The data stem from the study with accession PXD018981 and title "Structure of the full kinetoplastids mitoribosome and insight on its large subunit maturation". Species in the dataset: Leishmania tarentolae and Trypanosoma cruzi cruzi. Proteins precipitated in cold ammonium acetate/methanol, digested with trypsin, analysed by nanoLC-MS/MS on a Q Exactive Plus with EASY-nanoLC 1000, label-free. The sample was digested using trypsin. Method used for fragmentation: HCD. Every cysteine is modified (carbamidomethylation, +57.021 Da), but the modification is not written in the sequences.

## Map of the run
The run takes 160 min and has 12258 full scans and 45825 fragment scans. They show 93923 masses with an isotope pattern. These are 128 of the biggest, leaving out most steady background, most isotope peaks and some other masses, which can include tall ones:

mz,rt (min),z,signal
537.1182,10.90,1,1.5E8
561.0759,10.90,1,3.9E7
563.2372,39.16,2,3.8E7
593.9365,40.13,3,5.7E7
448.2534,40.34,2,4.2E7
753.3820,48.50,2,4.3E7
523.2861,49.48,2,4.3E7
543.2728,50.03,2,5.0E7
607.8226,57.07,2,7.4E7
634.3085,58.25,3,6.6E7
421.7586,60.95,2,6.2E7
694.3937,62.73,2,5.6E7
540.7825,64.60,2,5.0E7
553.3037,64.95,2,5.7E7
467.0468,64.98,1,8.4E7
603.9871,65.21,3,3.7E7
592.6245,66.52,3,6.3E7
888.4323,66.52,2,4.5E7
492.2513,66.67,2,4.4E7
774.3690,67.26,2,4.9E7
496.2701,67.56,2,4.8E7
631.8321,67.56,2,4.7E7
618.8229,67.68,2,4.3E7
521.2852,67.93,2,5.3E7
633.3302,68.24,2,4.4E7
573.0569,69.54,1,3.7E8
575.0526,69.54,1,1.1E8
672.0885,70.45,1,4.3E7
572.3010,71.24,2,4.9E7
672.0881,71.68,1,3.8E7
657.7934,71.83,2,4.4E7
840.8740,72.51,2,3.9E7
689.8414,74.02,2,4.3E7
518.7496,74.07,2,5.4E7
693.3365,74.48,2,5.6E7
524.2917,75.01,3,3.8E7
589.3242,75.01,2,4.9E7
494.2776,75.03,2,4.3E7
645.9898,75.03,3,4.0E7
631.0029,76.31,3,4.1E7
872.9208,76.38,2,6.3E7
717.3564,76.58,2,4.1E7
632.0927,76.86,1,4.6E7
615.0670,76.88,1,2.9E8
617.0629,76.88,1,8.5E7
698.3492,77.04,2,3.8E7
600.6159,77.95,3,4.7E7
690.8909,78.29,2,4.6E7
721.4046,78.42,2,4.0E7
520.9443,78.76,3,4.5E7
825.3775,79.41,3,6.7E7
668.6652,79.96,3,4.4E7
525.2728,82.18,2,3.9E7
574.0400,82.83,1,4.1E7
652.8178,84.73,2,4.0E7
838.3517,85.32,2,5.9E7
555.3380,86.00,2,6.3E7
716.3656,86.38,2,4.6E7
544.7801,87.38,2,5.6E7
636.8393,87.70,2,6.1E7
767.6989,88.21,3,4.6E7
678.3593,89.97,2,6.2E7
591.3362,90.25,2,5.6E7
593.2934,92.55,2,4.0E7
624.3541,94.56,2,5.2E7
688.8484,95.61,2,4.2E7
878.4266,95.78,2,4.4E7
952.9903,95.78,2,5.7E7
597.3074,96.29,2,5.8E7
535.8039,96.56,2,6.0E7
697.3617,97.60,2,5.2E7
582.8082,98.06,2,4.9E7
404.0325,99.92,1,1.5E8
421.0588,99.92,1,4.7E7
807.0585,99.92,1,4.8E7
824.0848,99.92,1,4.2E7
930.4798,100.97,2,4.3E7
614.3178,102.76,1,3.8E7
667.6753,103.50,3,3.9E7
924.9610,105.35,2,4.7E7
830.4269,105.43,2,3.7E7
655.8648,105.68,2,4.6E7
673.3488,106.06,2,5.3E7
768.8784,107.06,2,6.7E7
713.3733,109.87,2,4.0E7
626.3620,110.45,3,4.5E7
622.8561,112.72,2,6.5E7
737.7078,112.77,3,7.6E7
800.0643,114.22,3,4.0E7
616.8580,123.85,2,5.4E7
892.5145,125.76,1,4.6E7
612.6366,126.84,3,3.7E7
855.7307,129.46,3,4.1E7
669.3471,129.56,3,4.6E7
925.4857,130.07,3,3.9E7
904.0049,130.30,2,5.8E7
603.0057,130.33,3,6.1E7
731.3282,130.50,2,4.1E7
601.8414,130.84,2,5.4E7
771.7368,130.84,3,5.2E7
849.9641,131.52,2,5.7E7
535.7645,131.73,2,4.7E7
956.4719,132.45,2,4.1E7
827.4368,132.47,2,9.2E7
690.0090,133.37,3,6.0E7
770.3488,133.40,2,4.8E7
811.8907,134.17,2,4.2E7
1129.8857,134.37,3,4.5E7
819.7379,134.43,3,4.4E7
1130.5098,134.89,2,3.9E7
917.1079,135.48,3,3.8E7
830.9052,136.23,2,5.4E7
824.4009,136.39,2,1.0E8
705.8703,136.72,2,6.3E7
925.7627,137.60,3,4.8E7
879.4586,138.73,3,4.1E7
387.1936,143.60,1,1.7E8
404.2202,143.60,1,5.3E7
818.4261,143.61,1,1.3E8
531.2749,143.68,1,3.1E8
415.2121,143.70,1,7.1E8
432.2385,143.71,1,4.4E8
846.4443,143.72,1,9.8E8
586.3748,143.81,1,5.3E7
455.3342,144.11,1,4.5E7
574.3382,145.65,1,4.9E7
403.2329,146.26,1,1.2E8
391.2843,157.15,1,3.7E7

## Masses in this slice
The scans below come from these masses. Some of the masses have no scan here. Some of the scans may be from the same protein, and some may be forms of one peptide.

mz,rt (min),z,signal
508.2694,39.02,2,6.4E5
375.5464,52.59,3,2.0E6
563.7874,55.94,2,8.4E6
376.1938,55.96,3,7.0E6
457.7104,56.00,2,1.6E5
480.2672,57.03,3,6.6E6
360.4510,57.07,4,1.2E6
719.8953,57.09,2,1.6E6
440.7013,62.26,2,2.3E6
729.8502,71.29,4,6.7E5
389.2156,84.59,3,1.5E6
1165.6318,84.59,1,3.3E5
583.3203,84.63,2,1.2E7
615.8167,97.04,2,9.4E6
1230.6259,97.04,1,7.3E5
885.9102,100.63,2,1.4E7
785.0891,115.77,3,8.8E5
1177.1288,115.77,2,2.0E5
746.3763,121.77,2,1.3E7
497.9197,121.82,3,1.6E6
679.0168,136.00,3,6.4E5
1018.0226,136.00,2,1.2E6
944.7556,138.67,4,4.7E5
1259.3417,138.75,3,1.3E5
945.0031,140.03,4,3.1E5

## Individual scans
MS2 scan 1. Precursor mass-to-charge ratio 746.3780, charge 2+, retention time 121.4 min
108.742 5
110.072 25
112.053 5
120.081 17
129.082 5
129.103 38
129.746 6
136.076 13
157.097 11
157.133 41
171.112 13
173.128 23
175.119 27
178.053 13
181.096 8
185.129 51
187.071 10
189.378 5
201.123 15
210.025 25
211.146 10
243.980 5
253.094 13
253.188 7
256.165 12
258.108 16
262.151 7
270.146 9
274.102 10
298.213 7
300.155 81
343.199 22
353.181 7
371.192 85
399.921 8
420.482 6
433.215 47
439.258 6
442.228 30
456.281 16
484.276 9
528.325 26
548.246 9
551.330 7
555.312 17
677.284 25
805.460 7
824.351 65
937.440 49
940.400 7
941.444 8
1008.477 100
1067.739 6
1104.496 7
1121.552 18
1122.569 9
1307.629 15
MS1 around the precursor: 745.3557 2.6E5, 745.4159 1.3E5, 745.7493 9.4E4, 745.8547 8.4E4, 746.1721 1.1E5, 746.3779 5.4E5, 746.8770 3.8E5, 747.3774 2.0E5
What each peak is: 175.119 [y1 +R] | 262.151 [y2 +S] | 433.215 [y4 +GN] | 548.246 [y5 +D] | 677.284 [y6 +E] | 824.351 [y7 +F] | 937.440 [y8 +I] | 1008.477 [y9 +A] | 1121.552 [y10 +I] | 1307.629 [y12 +DA] | 185.129 [b2 +LA] | 300.155 [b3 +D] | 371.192 [b4 +A] | 484.276 [b5 +I] | 555.312 [b6 +A] | 353.181 [b4-H2O] | 157.133 [a2] | 343.199 [a4] | 456.281 [a5] | 187.071 [AD internal] | 256.165 [AIA internal] | 258.108 [ADA internal] | 298.213 [IAI internal] | 120.081 [imm F]
ID: LADAIAIFEDGNSR (0.99)
Protein: Uncharacterized protein (LtaPh_1507700, A0A640KDV4)

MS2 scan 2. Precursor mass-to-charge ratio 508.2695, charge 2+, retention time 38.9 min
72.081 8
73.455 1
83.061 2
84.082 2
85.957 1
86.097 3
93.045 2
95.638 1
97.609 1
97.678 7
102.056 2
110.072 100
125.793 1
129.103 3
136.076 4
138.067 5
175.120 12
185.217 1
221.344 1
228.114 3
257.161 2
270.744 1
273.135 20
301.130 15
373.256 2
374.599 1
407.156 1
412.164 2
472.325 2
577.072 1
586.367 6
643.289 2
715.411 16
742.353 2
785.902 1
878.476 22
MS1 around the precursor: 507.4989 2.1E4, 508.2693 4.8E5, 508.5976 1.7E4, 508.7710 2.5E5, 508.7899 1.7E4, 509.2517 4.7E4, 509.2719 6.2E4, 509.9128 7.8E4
What each peak is: 175.120 [y1 +R] | 373.256 [y3 +VV] | 472.325 [y4 +V] | 586.367 [y5 +N] | 715.411 [y6 +E] | 878.476 [y7 +Y] | 301.130 [b2 +HY] | 643.289 [b5 +ENV] | 742.353 [b6 +V] | 257.161 [y2-NH3] | 412.164 [b3-H2O] | 273.135 [a2] | 407.156 [YEN internal] | 72.081 [imm V] | 102.056 [imm E] | 110.072 [imm H] | 136.076 [imm Y]
ID: HYENVVVR (0.99)
Protein: Uncharacterized protein (LtaPh_1507700, A0A640KDV4)

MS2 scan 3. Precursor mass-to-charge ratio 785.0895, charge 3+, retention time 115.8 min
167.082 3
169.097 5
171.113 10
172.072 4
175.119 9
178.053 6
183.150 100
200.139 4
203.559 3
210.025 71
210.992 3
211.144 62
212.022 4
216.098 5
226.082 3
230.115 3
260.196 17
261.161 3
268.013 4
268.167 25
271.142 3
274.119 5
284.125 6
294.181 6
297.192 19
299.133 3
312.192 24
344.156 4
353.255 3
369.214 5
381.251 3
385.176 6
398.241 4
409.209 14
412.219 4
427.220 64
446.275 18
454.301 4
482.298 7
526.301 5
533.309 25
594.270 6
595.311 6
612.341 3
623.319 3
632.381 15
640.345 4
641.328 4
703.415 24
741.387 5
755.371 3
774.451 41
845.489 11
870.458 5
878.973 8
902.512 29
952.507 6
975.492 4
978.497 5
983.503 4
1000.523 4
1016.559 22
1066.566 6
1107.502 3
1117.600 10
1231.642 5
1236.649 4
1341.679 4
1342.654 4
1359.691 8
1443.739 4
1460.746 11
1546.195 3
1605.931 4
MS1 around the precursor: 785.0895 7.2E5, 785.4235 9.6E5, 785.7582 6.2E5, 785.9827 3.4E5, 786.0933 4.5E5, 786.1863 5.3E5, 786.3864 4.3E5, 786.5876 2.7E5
What each peak is: 260.196 [y2 +LK] | 446.275 [y3 +W] | 533.309 [y4 +S] | 632.381 [y5 +V] | 703.415 [y6 +A] | 774.451 [y7 +A] | 845.489 [y8 +A] | 902.512 [y9 +G] | 1016.559 [y10 +N] | 1117.600 [y11 +T] | 1231.642 [y12 +N] | 1359.691 [y14 +GA] | 1460.746 [y15 +T] | 878.973 [y18(2+) +PAK] | 171.113 [b2 +GL] | 268.167 [b3 +P] | 381.251 [b4 +L] | 482.298 [b5 +T] | 526.301 [b11(2+)] | 1236.649 [b13 +AN] | 1341.679 [y14-H2O] | 1443.739 [y15-NH3] | 870.458 [y18-NH3(2+)] | 978.497 [y20-NH3(2+)] | 353.255 [a4] | 454.301 [a5] | 230.115 [TGA internal] | 271.142 [GAAA internal] | 284.125 [DPA internal] | 294.181 [PLT-H2O internal] | 297.192 [PAK internal] | 312.192 [PLT internal] | 344.156 [TGAN internal] | 398.241 [PAKT internal] | 412.219 [DPAK internal] | 427.220 [PLTD internal] | 595.311 [PLTDPA internal]
ID: GLPLTDPAKTGANTNGAAAVSWLK (0.99)
Protein: Uncharacterized protein (LtaPh_1507700, A0A640KDV4)

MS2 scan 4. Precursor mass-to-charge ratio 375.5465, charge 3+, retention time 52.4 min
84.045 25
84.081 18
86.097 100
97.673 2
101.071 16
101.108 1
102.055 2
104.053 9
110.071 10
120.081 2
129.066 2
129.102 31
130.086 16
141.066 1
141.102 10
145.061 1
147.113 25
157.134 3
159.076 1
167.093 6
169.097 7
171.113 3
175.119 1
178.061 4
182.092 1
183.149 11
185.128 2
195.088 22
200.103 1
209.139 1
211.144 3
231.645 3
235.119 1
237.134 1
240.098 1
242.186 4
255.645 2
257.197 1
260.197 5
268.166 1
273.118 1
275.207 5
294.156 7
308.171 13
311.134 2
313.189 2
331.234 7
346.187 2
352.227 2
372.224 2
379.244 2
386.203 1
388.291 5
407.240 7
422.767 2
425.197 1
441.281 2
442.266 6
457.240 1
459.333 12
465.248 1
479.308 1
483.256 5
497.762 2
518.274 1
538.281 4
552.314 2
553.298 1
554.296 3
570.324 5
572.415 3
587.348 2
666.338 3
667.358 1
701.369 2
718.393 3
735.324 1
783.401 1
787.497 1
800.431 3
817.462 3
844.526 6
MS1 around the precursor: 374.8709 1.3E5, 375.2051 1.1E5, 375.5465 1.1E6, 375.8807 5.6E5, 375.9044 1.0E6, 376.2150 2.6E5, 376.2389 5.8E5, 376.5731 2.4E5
What each peak is: 147.113 [y1 +K] | 260.197 [y2 +L] | 331.234 [y3 +A] | 587.348 [y5 +QQ] | 718.393 [y6 +M] | 817.462 [y7 +V] | 171.113 [b2 +LG] | 308.171 [b3 +H] | 407.240 [b4 +V] | 538.281 [b5 +M] | 666.338 [b6 +Q] | 129.102 [y1-H2O] | 130.086 [y1-NH3] | 242.186 [y2-H2O] | 441.281 [y4-H2O] | 442.266 [y4-NH3] | 570.324 [y5-NH3] | 701.369 [y6-NH3] | 800.431 [y7-NH3] | 497.762 [y9-NH3(2+)] | 379.244 [a4] | 157.134 [AL-CO internal] | 167.093 [GH-CO internal] | 185.128 [AL internal] | 195.088 [GH internal] | 200.103 [QA internal] | 209.139 [HV-CO internal] | 237.134 [HV internal] | 294.156 [GHV internal] | 313.189 [QAL internal] | 425.197 [GHVM internal] | 84.045 [imm Q-NH3] | 84.081 [imm K-NH3] | 86.097 [imm L/I] | 101.071 [imm Q] | 101.108 [imm K] | 104.053 [imm M] | 110.071 [imm H]
ID: LGHVMQQALK (0.99)
Protein: Uncharacterized protein (LtaPh_1507700, A0A640KDV4)
Probable second peptide in the scan: APIGSQIALKK, 3+, precursor 375.90. Ions: 169.097 [b2] | 275.207 [y2] | 388.291 [y3] | 554.296 [b6] | 572.415 [y5] | 844.526 [y8]

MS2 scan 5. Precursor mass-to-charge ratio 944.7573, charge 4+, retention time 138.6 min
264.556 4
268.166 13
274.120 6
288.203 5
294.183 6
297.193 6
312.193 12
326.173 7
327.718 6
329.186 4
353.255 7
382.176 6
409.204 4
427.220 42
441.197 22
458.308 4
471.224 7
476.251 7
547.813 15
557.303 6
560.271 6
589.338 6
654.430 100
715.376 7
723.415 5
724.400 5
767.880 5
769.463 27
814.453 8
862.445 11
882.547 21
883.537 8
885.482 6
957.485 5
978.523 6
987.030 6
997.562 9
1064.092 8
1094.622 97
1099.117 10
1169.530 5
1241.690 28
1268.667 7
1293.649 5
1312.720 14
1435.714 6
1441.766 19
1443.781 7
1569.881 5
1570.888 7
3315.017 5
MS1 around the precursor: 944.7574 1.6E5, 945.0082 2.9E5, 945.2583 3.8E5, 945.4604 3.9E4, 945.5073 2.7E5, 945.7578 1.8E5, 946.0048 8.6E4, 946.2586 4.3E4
What each peak is: 288.203 [y2 +LR] | 458.308 [y4 +AV] | 654.430 [y6 +PV] | 327.718 [y6(2+)] | 769.463 [y7 +D] | 882.547 [y8 +I] | 997.562 [y9 +D] | 1094.622 [y10 +P] | 547.813 [y10(2+)] | 1241.690 [y11 +F] | 1312.720 [y12 +A] | 1441.766 [y13 +E] | 1569.881 [y14 +K] | 978.523 [y17(2+) +SWL] | 1099.117 [y20(2+) +AAV] | 885.482 [y25(3+)] | 268.166 [b3 +GLP] | 274.120 [SW internal] | 294.183 [PLT-H2O internal] | 297.193 [PAK internal] | 312.193 [PLT internal] | 326.173 [PDI internal] | 427.220 [PLTD internal] | 441.197 [PDID internal] | 476.251 [KEAF internal] | 1570.888 [y14+i]
ID: GLPLTDPAKTGANTNGAAAVSWLKEAFPDIDPVAVLR (0.90)
Protein: Uncharacterized protein (LtaPh_1507700, A0A640KDV4)

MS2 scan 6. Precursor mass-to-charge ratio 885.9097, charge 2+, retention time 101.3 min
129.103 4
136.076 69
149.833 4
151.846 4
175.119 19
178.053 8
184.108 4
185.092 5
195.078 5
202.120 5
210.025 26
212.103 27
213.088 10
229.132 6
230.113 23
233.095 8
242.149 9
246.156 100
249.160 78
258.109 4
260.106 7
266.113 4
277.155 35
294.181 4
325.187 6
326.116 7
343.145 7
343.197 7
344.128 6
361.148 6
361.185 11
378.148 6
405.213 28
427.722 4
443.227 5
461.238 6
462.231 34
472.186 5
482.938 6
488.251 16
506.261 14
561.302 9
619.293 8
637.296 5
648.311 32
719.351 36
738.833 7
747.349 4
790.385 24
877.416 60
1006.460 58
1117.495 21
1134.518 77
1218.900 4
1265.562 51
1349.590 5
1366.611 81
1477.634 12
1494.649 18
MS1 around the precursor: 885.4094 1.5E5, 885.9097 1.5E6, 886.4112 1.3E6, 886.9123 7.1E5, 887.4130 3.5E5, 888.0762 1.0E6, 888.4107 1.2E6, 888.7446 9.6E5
What each peak is: 175.119 [y1 +R] | 246.156 [y2 +A] | 361.185 [y3 +D] | 462.231 [y4 +T] | 648.311 [y5 +W] | 719.351 [y6 +A] | 790.385 [y7 +A] | 877.416 [y8 +S] | 1006.460 [y9 +E] | 1134.518 [y10 +Q] | 1265.562 [y11 +M] | 1366.611 [y12 +T] | 277.155 [b2 +YL] | 405.213 [b3 +Q] | 506.261 [b4 +T] | 637.296 [b5 +M] | 229.132 [y2-NH3] | 1117.495 [y10-NH3] | 1349.590 [y12-NH3] | 1477.634 [y13-NH3] | 738.833 [y13-H2O(2+)] | 488.251 [b4-H2O] | 619.293 [b5-H2O] | 747.349 [b6-H2O] | 249.160 [a2] | 202.120 [QT-CO internal] | 212.103 [QT-H2O internal] | 230.113 [QT internal] | 233.095 [TM internal] | 242.149 [LQ internal] | 258.109 [QE internal] | 260.106 [MQ internal] | 325.187 [LQT-H2O internal] | 343.197 [LQT internal] | 136.076 [imm Y]
ID: YLQTMQESAAWTDAR (0.99)
Protein: Uncharacterized protein (LtaPh_1507700, A0A640KDV4)

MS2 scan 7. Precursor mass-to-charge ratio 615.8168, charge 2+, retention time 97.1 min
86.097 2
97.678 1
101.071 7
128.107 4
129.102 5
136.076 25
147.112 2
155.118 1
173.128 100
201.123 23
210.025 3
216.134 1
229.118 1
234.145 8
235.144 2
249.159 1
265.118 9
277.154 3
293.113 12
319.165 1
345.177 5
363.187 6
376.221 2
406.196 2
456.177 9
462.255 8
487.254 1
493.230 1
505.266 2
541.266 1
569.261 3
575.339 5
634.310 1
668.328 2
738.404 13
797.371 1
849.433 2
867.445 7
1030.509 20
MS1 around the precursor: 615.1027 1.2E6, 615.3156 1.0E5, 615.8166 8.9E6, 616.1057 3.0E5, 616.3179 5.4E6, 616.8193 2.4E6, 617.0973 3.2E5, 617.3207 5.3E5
What each peak is: 147.112 [y1 +K] | 234.145 [y2 +S] | 363.187 [y3 +E] | 462.255 [y4 +V] | 575.339 [y5 +L] | 738.404 [y6 +Y] | 867.445 [y7 +E] | 1030.509 [y8 +Y] | 201.123 [b2 +TV] | 493.230 [b4 +YE] | 129.102 [y1-H2O] | 216.134 [y2-H2O] | 345.177 [y3-H2O] | 849.433 [y7-H2O] | 173.128 [a2] | 229.118 [VE internal] | 249.159 [YL-CO internal] | 265.118 [YE-CO internal] | 277.154 [YL internal] | 293.113 [YE internal] | 376.221 [YLV internal] | 406.196 [EYL internal] | 456.177 [YEY internal] | 505.266 [EYLV internal] | 569.261 [YEYL internal] | 86.097 [imm L/I] | 136.076 [imm Y]
ID: TVYEYLVESK (0.99)
Protein: Uncharacterized protein (LtaPh_1507700, A0A640KDV4)

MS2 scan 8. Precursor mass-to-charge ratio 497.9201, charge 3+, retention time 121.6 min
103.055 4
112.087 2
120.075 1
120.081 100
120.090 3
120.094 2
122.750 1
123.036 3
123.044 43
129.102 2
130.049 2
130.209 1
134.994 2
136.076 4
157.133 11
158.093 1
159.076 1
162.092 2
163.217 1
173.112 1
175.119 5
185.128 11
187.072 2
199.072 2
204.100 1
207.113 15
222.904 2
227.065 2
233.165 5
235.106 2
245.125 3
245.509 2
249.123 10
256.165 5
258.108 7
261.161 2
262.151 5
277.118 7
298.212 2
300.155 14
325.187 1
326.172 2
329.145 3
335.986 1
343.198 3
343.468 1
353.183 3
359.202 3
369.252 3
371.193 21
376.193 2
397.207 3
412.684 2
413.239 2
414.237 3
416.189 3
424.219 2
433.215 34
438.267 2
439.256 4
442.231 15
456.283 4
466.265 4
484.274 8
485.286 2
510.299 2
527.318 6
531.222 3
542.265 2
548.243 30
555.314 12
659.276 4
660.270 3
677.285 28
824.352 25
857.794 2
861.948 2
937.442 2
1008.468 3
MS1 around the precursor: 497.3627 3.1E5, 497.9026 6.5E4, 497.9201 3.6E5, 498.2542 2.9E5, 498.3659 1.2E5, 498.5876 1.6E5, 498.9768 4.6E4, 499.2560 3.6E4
Same neutral mass as scan 1, at another charge and at about the same time. The peaks in common include scan 1's y1, y2, y4, y5, y6, y7, y8 and y9.
What each peak is: 175.119 [y1 +R] | 262.151 [y2 +S] | 376.193 [y3 +N] | 433.215 [y4 +G] | 548.243 [y5 +D] | 677.285 [y6 +E] | 824.352 [y7 +F] | 412.684 [y7(2+)] | 937.442 [y8 +I] | 1008.468 [y9 +A] | 185.128 [b2 +LA] | 300.155 [b3 +D] | 371.193 [b4 +A] | 484.274 [b5 +I] | 555.314 [b6 +A] | 158.093 [y1-NH3] | 245.125 [y2-NH3] | 416.189 [y4-NH3] | 659.276 [y6-H2O] | 353.183 [b4-H2O] | 466.265 [b5-H2O] | 157.133 [a2] | 343.198 [a4] | 456.283 [a5] | 527.318 [a6] | 159.076 [AD-CO internal] | 187.072 [AD internal] | 233.165 [IF-CO internal] | 249.123 [FE-CO internal] | 256.165 [AIA internal] | 258.108 [ADA internal] | 261.161 [IF internal] | 277.118 [FE internal] | 298.212 [IAI internal] | 369.252 [AIAI internal] | 112.087 [imm R-NH3] | 120.081 [imm F]
ID: LADAIAIFEDGNSR (0.99)
Protein: Uncharacterized protein (LtaPh_1507700, A0A640KDV4)

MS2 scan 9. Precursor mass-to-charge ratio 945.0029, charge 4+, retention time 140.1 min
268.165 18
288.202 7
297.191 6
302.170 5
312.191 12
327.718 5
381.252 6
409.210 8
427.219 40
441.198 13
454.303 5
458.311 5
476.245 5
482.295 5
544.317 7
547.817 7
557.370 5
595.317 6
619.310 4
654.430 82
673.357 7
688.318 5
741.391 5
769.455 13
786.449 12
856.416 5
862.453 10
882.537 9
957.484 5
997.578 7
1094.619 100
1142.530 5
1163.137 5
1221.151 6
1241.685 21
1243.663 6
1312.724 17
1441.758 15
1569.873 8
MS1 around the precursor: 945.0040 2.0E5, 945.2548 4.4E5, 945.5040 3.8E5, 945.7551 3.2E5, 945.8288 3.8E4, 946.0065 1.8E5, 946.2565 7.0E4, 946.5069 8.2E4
Relative to scan 5, this peptide measures about 0.98 Da heavier. The peaks in common include scan 5's y8, y9, y10, y10(2+), y11, y12, y13 and y14.
What each peak is: 288.202 [y2 +LR] | 458.311 [y4 +AV] | 557.370 [y5 +V] | 654.430 [y6 +P] | 327.718 [y6(2+)] | 769.455 [y7 +D] | 882.537 [y8 +I] | 997.578 [y9 +D] | 1094.619 [y10 +P] | 547.817 [y10(2+)] | 1241.685 [y11 +F] | 1312.724 [y12 +A] | 1441.758 [y13 +E] | 1569.873 [y14 +K] | 1163.137 [y22(2+)] | 268.165 [b3 +GLP] | 381.252 [b4 +L] | 482.295 [b5 +T] | 454.303 [a5] | 297.191 [PAK internal] | 312.191 [PLT internal] | 427.219 [PLTD internal] | 441.198 [PDID internal]
ID: GLPLTDPAKTGANTN[+0.9840]GAAAVSWLKEAFPDIDPVAVLR (0.75); GLPLTDPAKTGAN[+0.9840]TNGAAAVSWLKEAFPDIDPVAVLR (0.15)
Protein: Uncharacterized protein (LtaPh_1507700, A0A640KDV4)

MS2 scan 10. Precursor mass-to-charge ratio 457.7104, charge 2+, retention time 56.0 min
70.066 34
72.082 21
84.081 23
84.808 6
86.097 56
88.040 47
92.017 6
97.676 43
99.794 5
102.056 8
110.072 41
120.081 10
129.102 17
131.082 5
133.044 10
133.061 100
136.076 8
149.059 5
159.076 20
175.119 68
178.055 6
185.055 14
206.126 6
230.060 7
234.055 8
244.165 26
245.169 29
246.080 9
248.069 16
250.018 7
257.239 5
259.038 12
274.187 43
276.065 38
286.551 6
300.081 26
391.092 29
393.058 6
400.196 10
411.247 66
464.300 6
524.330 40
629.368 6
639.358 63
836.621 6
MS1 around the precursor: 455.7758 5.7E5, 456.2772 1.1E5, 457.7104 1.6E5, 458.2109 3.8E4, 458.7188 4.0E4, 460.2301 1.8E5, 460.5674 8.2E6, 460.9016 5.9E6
What each peak is: 175.119 [y1 +R] | 274.187 [y2 +V] | 411.247 [y3 +H] | 524.330 [y4 +L] | 639.358 [y5 +D] | 400.196 [y6(2+) +C] | 276.065 [b2 +DC] | 391.092 [b3 +D] | 88.040 [a1] | 248.069 [a2] | 72.082 [imm V] | 86.097 [imm L/I] | 110.072 [imm H] | 133.044 [imm C(cam)]
ID: DCDLHVR (0.99)
Protein: Uncharacterized protein (LtaPh_1507700, A0A640KDV4)

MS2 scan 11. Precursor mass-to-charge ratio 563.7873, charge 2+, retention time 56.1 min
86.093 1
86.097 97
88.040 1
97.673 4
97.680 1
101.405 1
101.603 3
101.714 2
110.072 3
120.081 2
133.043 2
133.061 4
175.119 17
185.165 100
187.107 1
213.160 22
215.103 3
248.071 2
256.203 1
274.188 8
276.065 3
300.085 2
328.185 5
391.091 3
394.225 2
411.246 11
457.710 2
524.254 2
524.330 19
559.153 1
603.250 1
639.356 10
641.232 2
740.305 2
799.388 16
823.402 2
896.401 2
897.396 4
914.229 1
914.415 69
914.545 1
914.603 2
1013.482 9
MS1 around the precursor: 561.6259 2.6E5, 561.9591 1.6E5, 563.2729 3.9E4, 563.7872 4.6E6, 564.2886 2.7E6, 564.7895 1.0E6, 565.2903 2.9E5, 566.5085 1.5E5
Relative to scan 10, the neutral mass is about 212.15 Da heavier. The peaks in common include scan 10's y1, y2, y3, y4 and y5. Moved by the same mass: that scan's b3 to 603.250 (b5 here).
What each peak is: 175.119 [y1 +R] | 274.188 [y2 +V] | 411.246 [y3 +H] | 524.330 [y4 +L] | 639.356 [y5 +D] | 799.388 [y6 +C] | 914.415 [y7 +D] | 457.710 [y7(2+)] | 1013.482 [y8 +V] | 213.160 [b2 +LV] | 328.185 [b3 +D] | 603.250 [b5 +CD] | 896.401 [y7-H2O] | 897.396 [y7-NH3] | 185.165 [a2] | 187.107 [VD-CO internal] | 215.103 [VD internal] | 248.071 [DC-CO internal] | 276.065 [DC internal] | 391.091 [DCD internal] | 86.097 [imm L/I] | 88.040 [imm D] | 110.072 [imm H] | 133.043 [imm C(cam)]
ID: LVDCDLHVR (0.99)
Protein: Uncharacterized protein (LtaPh_1507700, A0A640KDV4)

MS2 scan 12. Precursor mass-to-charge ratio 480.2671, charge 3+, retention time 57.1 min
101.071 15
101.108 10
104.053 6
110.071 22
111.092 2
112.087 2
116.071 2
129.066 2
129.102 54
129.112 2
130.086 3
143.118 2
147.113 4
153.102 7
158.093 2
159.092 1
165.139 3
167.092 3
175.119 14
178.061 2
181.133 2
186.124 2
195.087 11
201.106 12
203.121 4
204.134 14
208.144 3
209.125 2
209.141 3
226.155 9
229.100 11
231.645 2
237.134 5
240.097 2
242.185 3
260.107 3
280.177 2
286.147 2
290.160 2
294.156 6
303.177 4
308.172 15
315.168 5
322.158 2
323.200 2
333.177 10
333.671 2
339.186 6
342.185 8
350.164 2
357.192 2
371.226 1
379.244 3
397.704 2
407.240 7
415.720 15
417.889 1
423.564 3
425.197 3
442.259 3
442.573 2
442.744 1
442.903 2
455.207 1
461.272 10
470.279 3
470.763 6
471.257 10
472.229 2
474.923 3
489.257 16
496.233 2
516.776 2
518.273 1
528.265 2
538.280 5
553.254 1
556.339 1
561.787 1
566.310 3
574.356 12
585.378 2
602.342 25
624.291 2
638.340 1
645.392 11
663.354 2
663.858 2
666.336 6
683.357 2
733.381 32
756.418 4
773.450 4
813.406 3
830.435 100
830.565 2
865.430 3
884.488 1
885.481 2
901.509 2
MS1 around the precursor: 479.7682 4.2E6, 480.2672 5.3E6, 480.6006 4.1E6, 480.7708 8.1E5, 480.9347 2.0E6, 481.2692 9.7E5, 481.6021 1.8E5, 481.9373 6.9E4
Compared with scan 4, this peptide measures about 314.16 Da heavier. Shared peaks include scan 4's b3, b4, b5, b6 and y1. Shifted by that mass: scan 4's y2 to 574.356 (y5 here), y3 to 645.392 (y6 here), y5 to 901.509 (y8 here).
What each peak is: 147.113 [y1 +K] | 204.134 [y2 +G] | 333.177 [y3 +E] | 167.092 [y3(2+)] | 461.272 [y4 +K] | 574.356 [y5 +L] | 645.392 [y6 +A] | 323.200 [y6(2+)] | 773.450 [y7 +Q] | 901.509 [y8 +Q] | 516.776 [y9(2+) +M] | 566.310 [y10(2+) +V] | 423.564 [y11(3+) +H] | 663.354 [y12(2+) +G] | 442.573 [y12(3+)] | 308.172 [b3 +LGH] | 407.240 [b4 +V] | 538.280 [b5 +M] | 666.336 [b6 +Q] | 333.671 [b6(2+)] | 397.704 [b7(2+) +Q] | 865.430 [b8 +A] | 129.102 [y1-H2O] | 130.086 [y1-NH3] | 186.124 [y2-H2O] | 315.168 [y3-H2O] | 756.418 [y7-NH3] | 884.488 [y8-NH3] | 442.744 [y8-NH3(2+)] | 153.102 [b2-H2O] | 290.160 [b3-H2O] | 143.118 [a2] | 280.177 [a3] | 379.244 [a4] | 638.340 [a6] | 294.156 [GHV internal] | 371.226 [LKE internal] | 425.197 [GHVM internal] | 496.233 [HVMQ internal] | 101.071 [imm Q] | 101.108 [imm K] | 104.053 [imm M] | 110.071 [imm H] | 442.903 [y12(3+)+i] | 663.858 [y12(2+)+i]
ID: LGHVMQQALKEGK (0.99)
Protein: Uncharacterized protein (LtaPh_1507700, A0A640KDV4)

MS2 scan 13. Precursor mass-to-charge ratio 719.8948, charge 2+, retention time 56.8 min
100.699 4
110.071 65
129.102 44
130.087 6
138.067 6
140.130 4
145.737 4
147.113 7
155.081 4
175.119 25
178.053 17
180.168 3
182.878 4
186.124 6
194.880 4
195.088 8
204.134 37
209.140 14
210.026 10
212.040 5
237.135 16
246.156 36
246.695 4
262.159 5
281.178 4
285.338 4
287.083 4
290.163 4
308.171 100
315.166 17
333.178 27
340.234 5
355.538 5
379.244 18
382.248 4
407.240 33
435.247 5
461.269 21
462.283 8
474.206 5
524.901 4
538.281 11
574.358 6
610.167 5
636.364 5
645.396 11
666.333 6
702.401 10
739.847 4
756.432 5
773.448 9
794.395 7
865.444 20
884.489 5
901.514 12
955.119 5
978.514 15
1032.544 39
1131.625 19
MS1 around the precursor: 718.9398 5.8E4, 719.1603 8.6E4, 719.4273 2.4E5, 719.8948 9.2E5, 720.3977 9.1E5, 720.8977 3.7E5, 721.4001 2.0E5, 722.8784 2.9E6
Same neutral mass as scan 12, at another charge and at about the same time. Shared peaks include that scan's y1, y2, y3, y4, y5, y6, y7 and y8.
What each peak is: 147.113 [y1 +K] | 204.134 [y2 +G] | 333.178 [y3 +E] | 461.269 [y4 +K] | 574.358 [y5 +L] | 645.396 [y6 +A] | 773.448 [y7 +Q] | 901.514 [y8 +Q] | 1032.544 [y9 +M] | 1131.625 [y10 +V] | 308.171 [b3 +LGH] | 407.240 [b4 +V] | 538.281 [b5 +M] | 666.333 [b6 +Q] | 794.395 [b7 +Q] | 865.444 [b8 +A] | 978.514 [b9 +L] | 129.102 [y1-H2O] | 130.087 [y1-NH3] | 186.124 [y2-H2O] | 315.166 [y3-H2O] | 756.432 [y7-NH3] | 884.489 [y8-NH3] | 290.163 [b3-H2O] | 379.244 [a4] | 195.088 [GH internal] | 209.140 [HV-CO internal] | 237.135 [HV internal] | 110.071 [imm H]
ID: LGHVMQQALKEGK (0.99)
Protein: Uncharacterized protein (LtaPh_1507700, A0A640KDV4)

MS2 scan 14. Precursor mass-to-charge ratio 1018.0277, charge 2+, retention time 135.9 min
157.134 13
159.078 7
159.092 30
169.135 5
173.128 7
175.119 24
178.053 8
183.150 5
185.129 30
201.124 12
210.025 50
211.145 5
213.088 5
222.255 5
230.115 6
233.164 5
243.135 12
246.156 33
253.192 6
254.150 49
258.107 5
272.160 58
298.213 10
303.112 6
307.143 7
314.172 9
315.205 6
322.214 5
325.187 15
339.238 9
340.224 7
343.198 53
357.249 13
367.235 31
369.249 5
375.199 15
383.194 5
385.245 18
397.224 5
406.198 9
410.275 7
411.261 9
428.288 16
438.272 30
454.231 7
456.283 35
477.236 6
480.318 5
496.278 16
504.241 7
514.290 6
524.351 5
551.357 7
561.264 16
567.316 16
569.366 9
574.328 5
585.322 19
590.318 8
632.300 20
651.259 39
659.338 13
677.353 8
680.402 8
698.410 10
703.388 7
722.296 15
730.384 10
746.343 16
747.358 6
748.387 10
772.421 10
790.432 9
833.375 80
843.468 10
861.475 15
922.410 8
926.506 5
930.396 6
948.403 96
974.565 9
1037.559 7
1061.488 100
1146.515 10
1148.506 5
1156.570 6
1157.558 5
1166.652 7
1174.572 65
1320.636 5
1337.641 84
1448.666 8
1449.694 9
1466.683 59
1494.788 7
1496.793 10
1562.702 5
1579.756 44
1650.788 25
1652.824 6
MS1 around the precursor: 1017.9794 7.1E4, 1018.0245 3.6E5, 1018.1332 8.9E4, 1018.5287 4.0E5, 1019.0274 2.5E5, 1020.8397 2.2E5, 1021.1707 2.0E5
What each peak is: 175.119 [y1 +R] | 246.156 [y2 +A] | 375.199 [y3 +E] | 504.241 [y4 +E] | 561.264 [y5 +G] | 632.300 [y6 +A] | 746.343 [y7 +N] | 833.375 [y8 +S] | 948.403 [y9 +D] | 1061.488 [y10 +L] | 1174.572 [y11 +L] | 1337.641 [y12 +Y] | 1466.683 [y13 +E] | 1579.756 [y14 +L] | 1650.788 [y15 +A] | 185.129 [b2 +IA] | 272.160 [b3 +S] | 385.245 [b4 +L] | 456.283 [b5 +A] | 569.366 [b6 +L] | 698.410 [b7 +E] | 861.475 [b8 +Y] | 974.565 [b9 +L] | 930.396 [y9-H2O] | 1156.570 [y11-H2O] | 1448.666 [y13-H2O] | 254.150 [b3-H2O] | 367.235 [b4-H2O] | 438.272 [b5-H2O] | 551.357 [b6-H2O] | 680.402 [b7-H2O] | 843.468 [b8-H2O] | 157.134 [a2] | 357.249 [a4] | 428.288 [a5] | 159.078 [AS internal] | 173.128 [SL-CO internal] | 201.124 [SL internal] | 243.135 [LE internal] | 258.107 [AGE internal] | 298.213 [LAL internal] | 314.172 [ALE internal] | 343.198 [ASLA internal] | 406.198 [LEY internal] | 477.236 [ALEY internal]
ID: IASLALEYLLDSNAGEEAR (0.90)
Protein: Uncharacterized protein (LtaPh_1507700, A0A640KDV4)

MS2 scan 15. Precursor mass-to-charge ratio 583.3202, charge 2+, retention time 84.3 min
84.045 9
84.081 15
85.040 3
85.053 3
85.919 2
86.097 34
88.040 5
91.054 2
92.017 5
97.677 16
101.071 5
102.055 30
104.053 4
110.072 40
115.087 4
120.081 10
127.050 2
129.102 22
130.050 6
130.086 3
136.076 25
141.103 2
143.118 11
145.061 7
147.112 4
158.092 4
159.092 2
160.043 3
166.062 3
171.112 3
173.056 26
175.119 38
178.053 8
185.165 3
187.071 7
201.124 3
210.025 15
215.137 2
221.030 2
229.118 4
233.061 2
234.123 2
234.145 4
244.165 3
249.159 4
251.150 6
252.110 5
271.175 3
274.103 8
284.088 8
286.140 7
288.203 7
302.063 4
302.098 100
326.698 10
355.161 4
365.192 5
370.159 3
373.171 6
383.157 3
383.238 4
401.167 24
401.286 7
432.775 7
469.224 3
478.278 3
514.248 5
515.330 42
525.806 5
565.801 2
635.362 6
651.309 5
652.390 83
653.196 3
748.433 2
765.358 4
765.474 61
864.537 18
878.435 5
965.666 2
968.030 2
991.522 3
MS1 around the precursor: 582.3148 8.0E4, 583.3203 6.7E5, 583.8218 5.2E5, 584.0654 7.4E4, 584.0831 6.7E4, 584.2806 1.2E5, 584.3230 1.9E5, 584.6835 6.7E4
What each peak is: 175.119 [y1 +R] | 288.203 [y2 +L] | 401.286 [y3 +I] | 515.330 [y4 +N] | 652.390 [y5 +H] | 326.698 [y5(2+)] | 765.474 [y6 +L] | 383.238 [y6(2+)] | 864.537 [y7 +V] | 432.775 [y7(2+)] | 525.806 [y9(2+) +GE] | 173.056 [b2 +DG] | 302.098 [b3 +E] | 401.167 [b4 +V] | 514.248 [b5 +L] | 651.309 [b6 +H] | 765.358 [b7 +N] | 878.435 [b8 +I] | 991.522 [b9 +L] | 158.092 [y1-NH3] | 271.175 [y2-NH3] | 635.362 [y5-NH3] | 284.088 [b3-H2O] | 383.157 [b4-H2O] | 88.040 [a1] | 145.061 [a2] | 274.103 [a3] | 373.171 [a4] | 187.071 [GE internal] | 201.124 [EV-CO internal] | 229.118 [EV internal] | 251.150 [LH internal] | 252.110 [HN internal] | 286.140 [GEV internal] | 365.192 [LHN internal] | 478.278 [LHNI internal] | 84.045 [imm E-H2O] | 86.097 [imm L/I] | 102.055 [imm E] | 110.072 [imm H]
ID: DGEVLHNILR (0.99)
Protein: Uncharacterized protein (LtaPh_1507700, A0A640KDV4)

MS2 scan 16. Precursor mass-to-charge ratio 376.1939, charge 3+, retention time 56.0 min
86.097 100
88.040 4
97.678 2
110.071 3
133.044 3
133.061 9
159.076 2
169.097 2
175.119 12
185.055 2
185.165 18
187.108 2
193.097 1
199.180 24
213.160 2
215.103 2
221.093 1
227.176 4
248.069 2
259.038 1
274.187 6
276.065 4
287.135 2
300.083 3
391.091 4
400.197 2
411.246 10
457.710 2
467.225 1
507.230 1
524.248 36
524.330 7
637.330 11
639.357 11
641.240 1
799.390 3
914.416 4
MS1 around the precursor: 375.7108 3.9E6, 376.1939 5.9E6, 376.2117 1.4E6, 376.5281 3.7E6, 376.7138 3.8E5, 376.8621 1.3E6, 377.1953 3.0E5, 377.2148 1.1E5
The same neutral mass as scan 11, at another charge and at about the same time. The peaks in common include scan 11's y1, y2, y3, y4, y5, y6, y7 and y7(2+).
What each peak is: 175.119 [y1 +R] | 274.187 [y2 +V] | 411.246 [y3 +H] | 524.330 [y4 +L] | 639.357 [y5 +D] | 799.390 [y6 +C] | 400.197 [y6(2+)] | 914.416 [y7 +D] | 457.710 [y7(2+)] | 213.160 [b2 +LV] | 185.165 [a2] | 187.108 [VD-CO internal] | 215.103 [VD internal] | 248.069 [DC-CO internal] | 276.065 [DC internal] | 391.091 [DCD internal] | 86.097 [imm L/I] | 88.040 [imm D] | 110.071 [imm H] | 133.044 [imm C(cam)]
ID: LVDCDLHVR (0.99)
Protein: Uncharacterized protein (LtaPh_1507700, A0A640KDV4)

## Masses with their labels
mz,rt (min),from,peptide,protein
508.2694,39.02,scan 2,HYENVVVR,Uncharacterized protein (A0A640KDV4)
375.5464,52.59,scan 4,LGHVMQQALK,Uncharacterized protein (A0A640KDV4)
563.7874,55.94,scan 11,LVDCDLHVR,Uncharacterized protein (A0A640KDV4)
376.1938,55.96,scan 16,LVDCDLHVR,Uncharacterized protein (A0A640KDV4)
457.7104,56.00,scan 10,DCDLHVR,Uncharacterized protein (A0A640KDV4)
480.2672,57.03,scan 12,LGHVMQQALKEGK,Uncharacterized protein (A0A640KDV4)
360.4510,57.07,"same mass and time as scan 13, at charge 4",LGHVMQQALKEGK,Uncharacterized protein (A0A640KDV4)
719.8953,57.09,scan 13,LGHVMQQALKEGK,Uncharacterized protein (A0A640KDV4)
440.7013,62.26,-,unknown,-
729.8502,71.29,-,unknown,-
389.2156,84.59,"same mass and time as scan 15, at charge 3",DGEVLHNILR,Uncharacterized protein (A0A640KDV4)
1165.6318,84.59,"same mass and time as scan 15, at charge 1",DGEVLHNILR,Uncharacterized protein (A0A640KDV4)
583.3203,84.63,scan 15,DGEVLHNILR,Uncharacterized protein (A0A640KDV4)
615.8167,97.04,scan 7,TVYEYLVESK,Uncharacterized protein (A0A640KDV4)
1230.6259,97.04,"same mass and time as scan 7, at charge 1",TVYEYLVESK,Uncharacterized protein (A0A640KDV4)
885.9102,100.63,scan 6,YLQTMQESAAWTDAR,Uncharacterized protein (A0A640KDV4)
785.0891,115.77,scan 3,GLPLTDPAKTGANTNGAAAVSWLK,Uncharacterized protein (A0A640KDV4)
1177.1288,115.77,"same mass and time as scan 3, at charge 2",GLPLTDPAKTGANTNGAAAVSWLK,Uncharacterized protein (A0A640KDV4)
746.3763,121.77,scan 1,LADAIAIFEDGNSR,Uncharacterized protein (A0A640KDV4)
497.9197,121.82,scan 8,LADAIAIFEDGNSR,Uncharacterized protein (A0A640KDV4)
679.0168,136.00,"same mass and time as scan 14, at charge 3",IASLALEYLLDSNAGEEAR,Uncharacterized protein (A0A640KDV4)
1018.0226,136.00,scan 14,IASLALEYLLDSNAGEEAR,Uncharacterized protein (A0A640KDV4)
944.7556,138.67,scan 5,GLPLTDPAKTGANTNGAAAVSWLKEAFPDIDPVAVLR,Uncharacterized protein (A0A640KDV4)
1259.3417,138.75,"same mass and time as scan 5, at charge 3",GLPLTDPAKTGANTNGAAAVSWLKEAFPDIDPVAVLR,Uncharacterized protein (A0A640KDV4)
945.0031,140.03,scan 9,GLPLTDPAKTGANTN[+0.9840]GAAAVSWLKEAFPDIDPVAVLR (uncertain),Uncharacterized protein (A0A640KDV4)

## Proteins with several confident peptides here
- Scans 1, 2, 3, 4, 5, 6, 7, 8, 9, 10, 11, 12, 13, 14, 15 and 16: 12 peptides of Uncharacterized protein (LtaPh_1507700, A0A640KDV4). These scans cover residues 246-259, 266-275, 297-304, 315-365 and 398-449 of its 655 residues.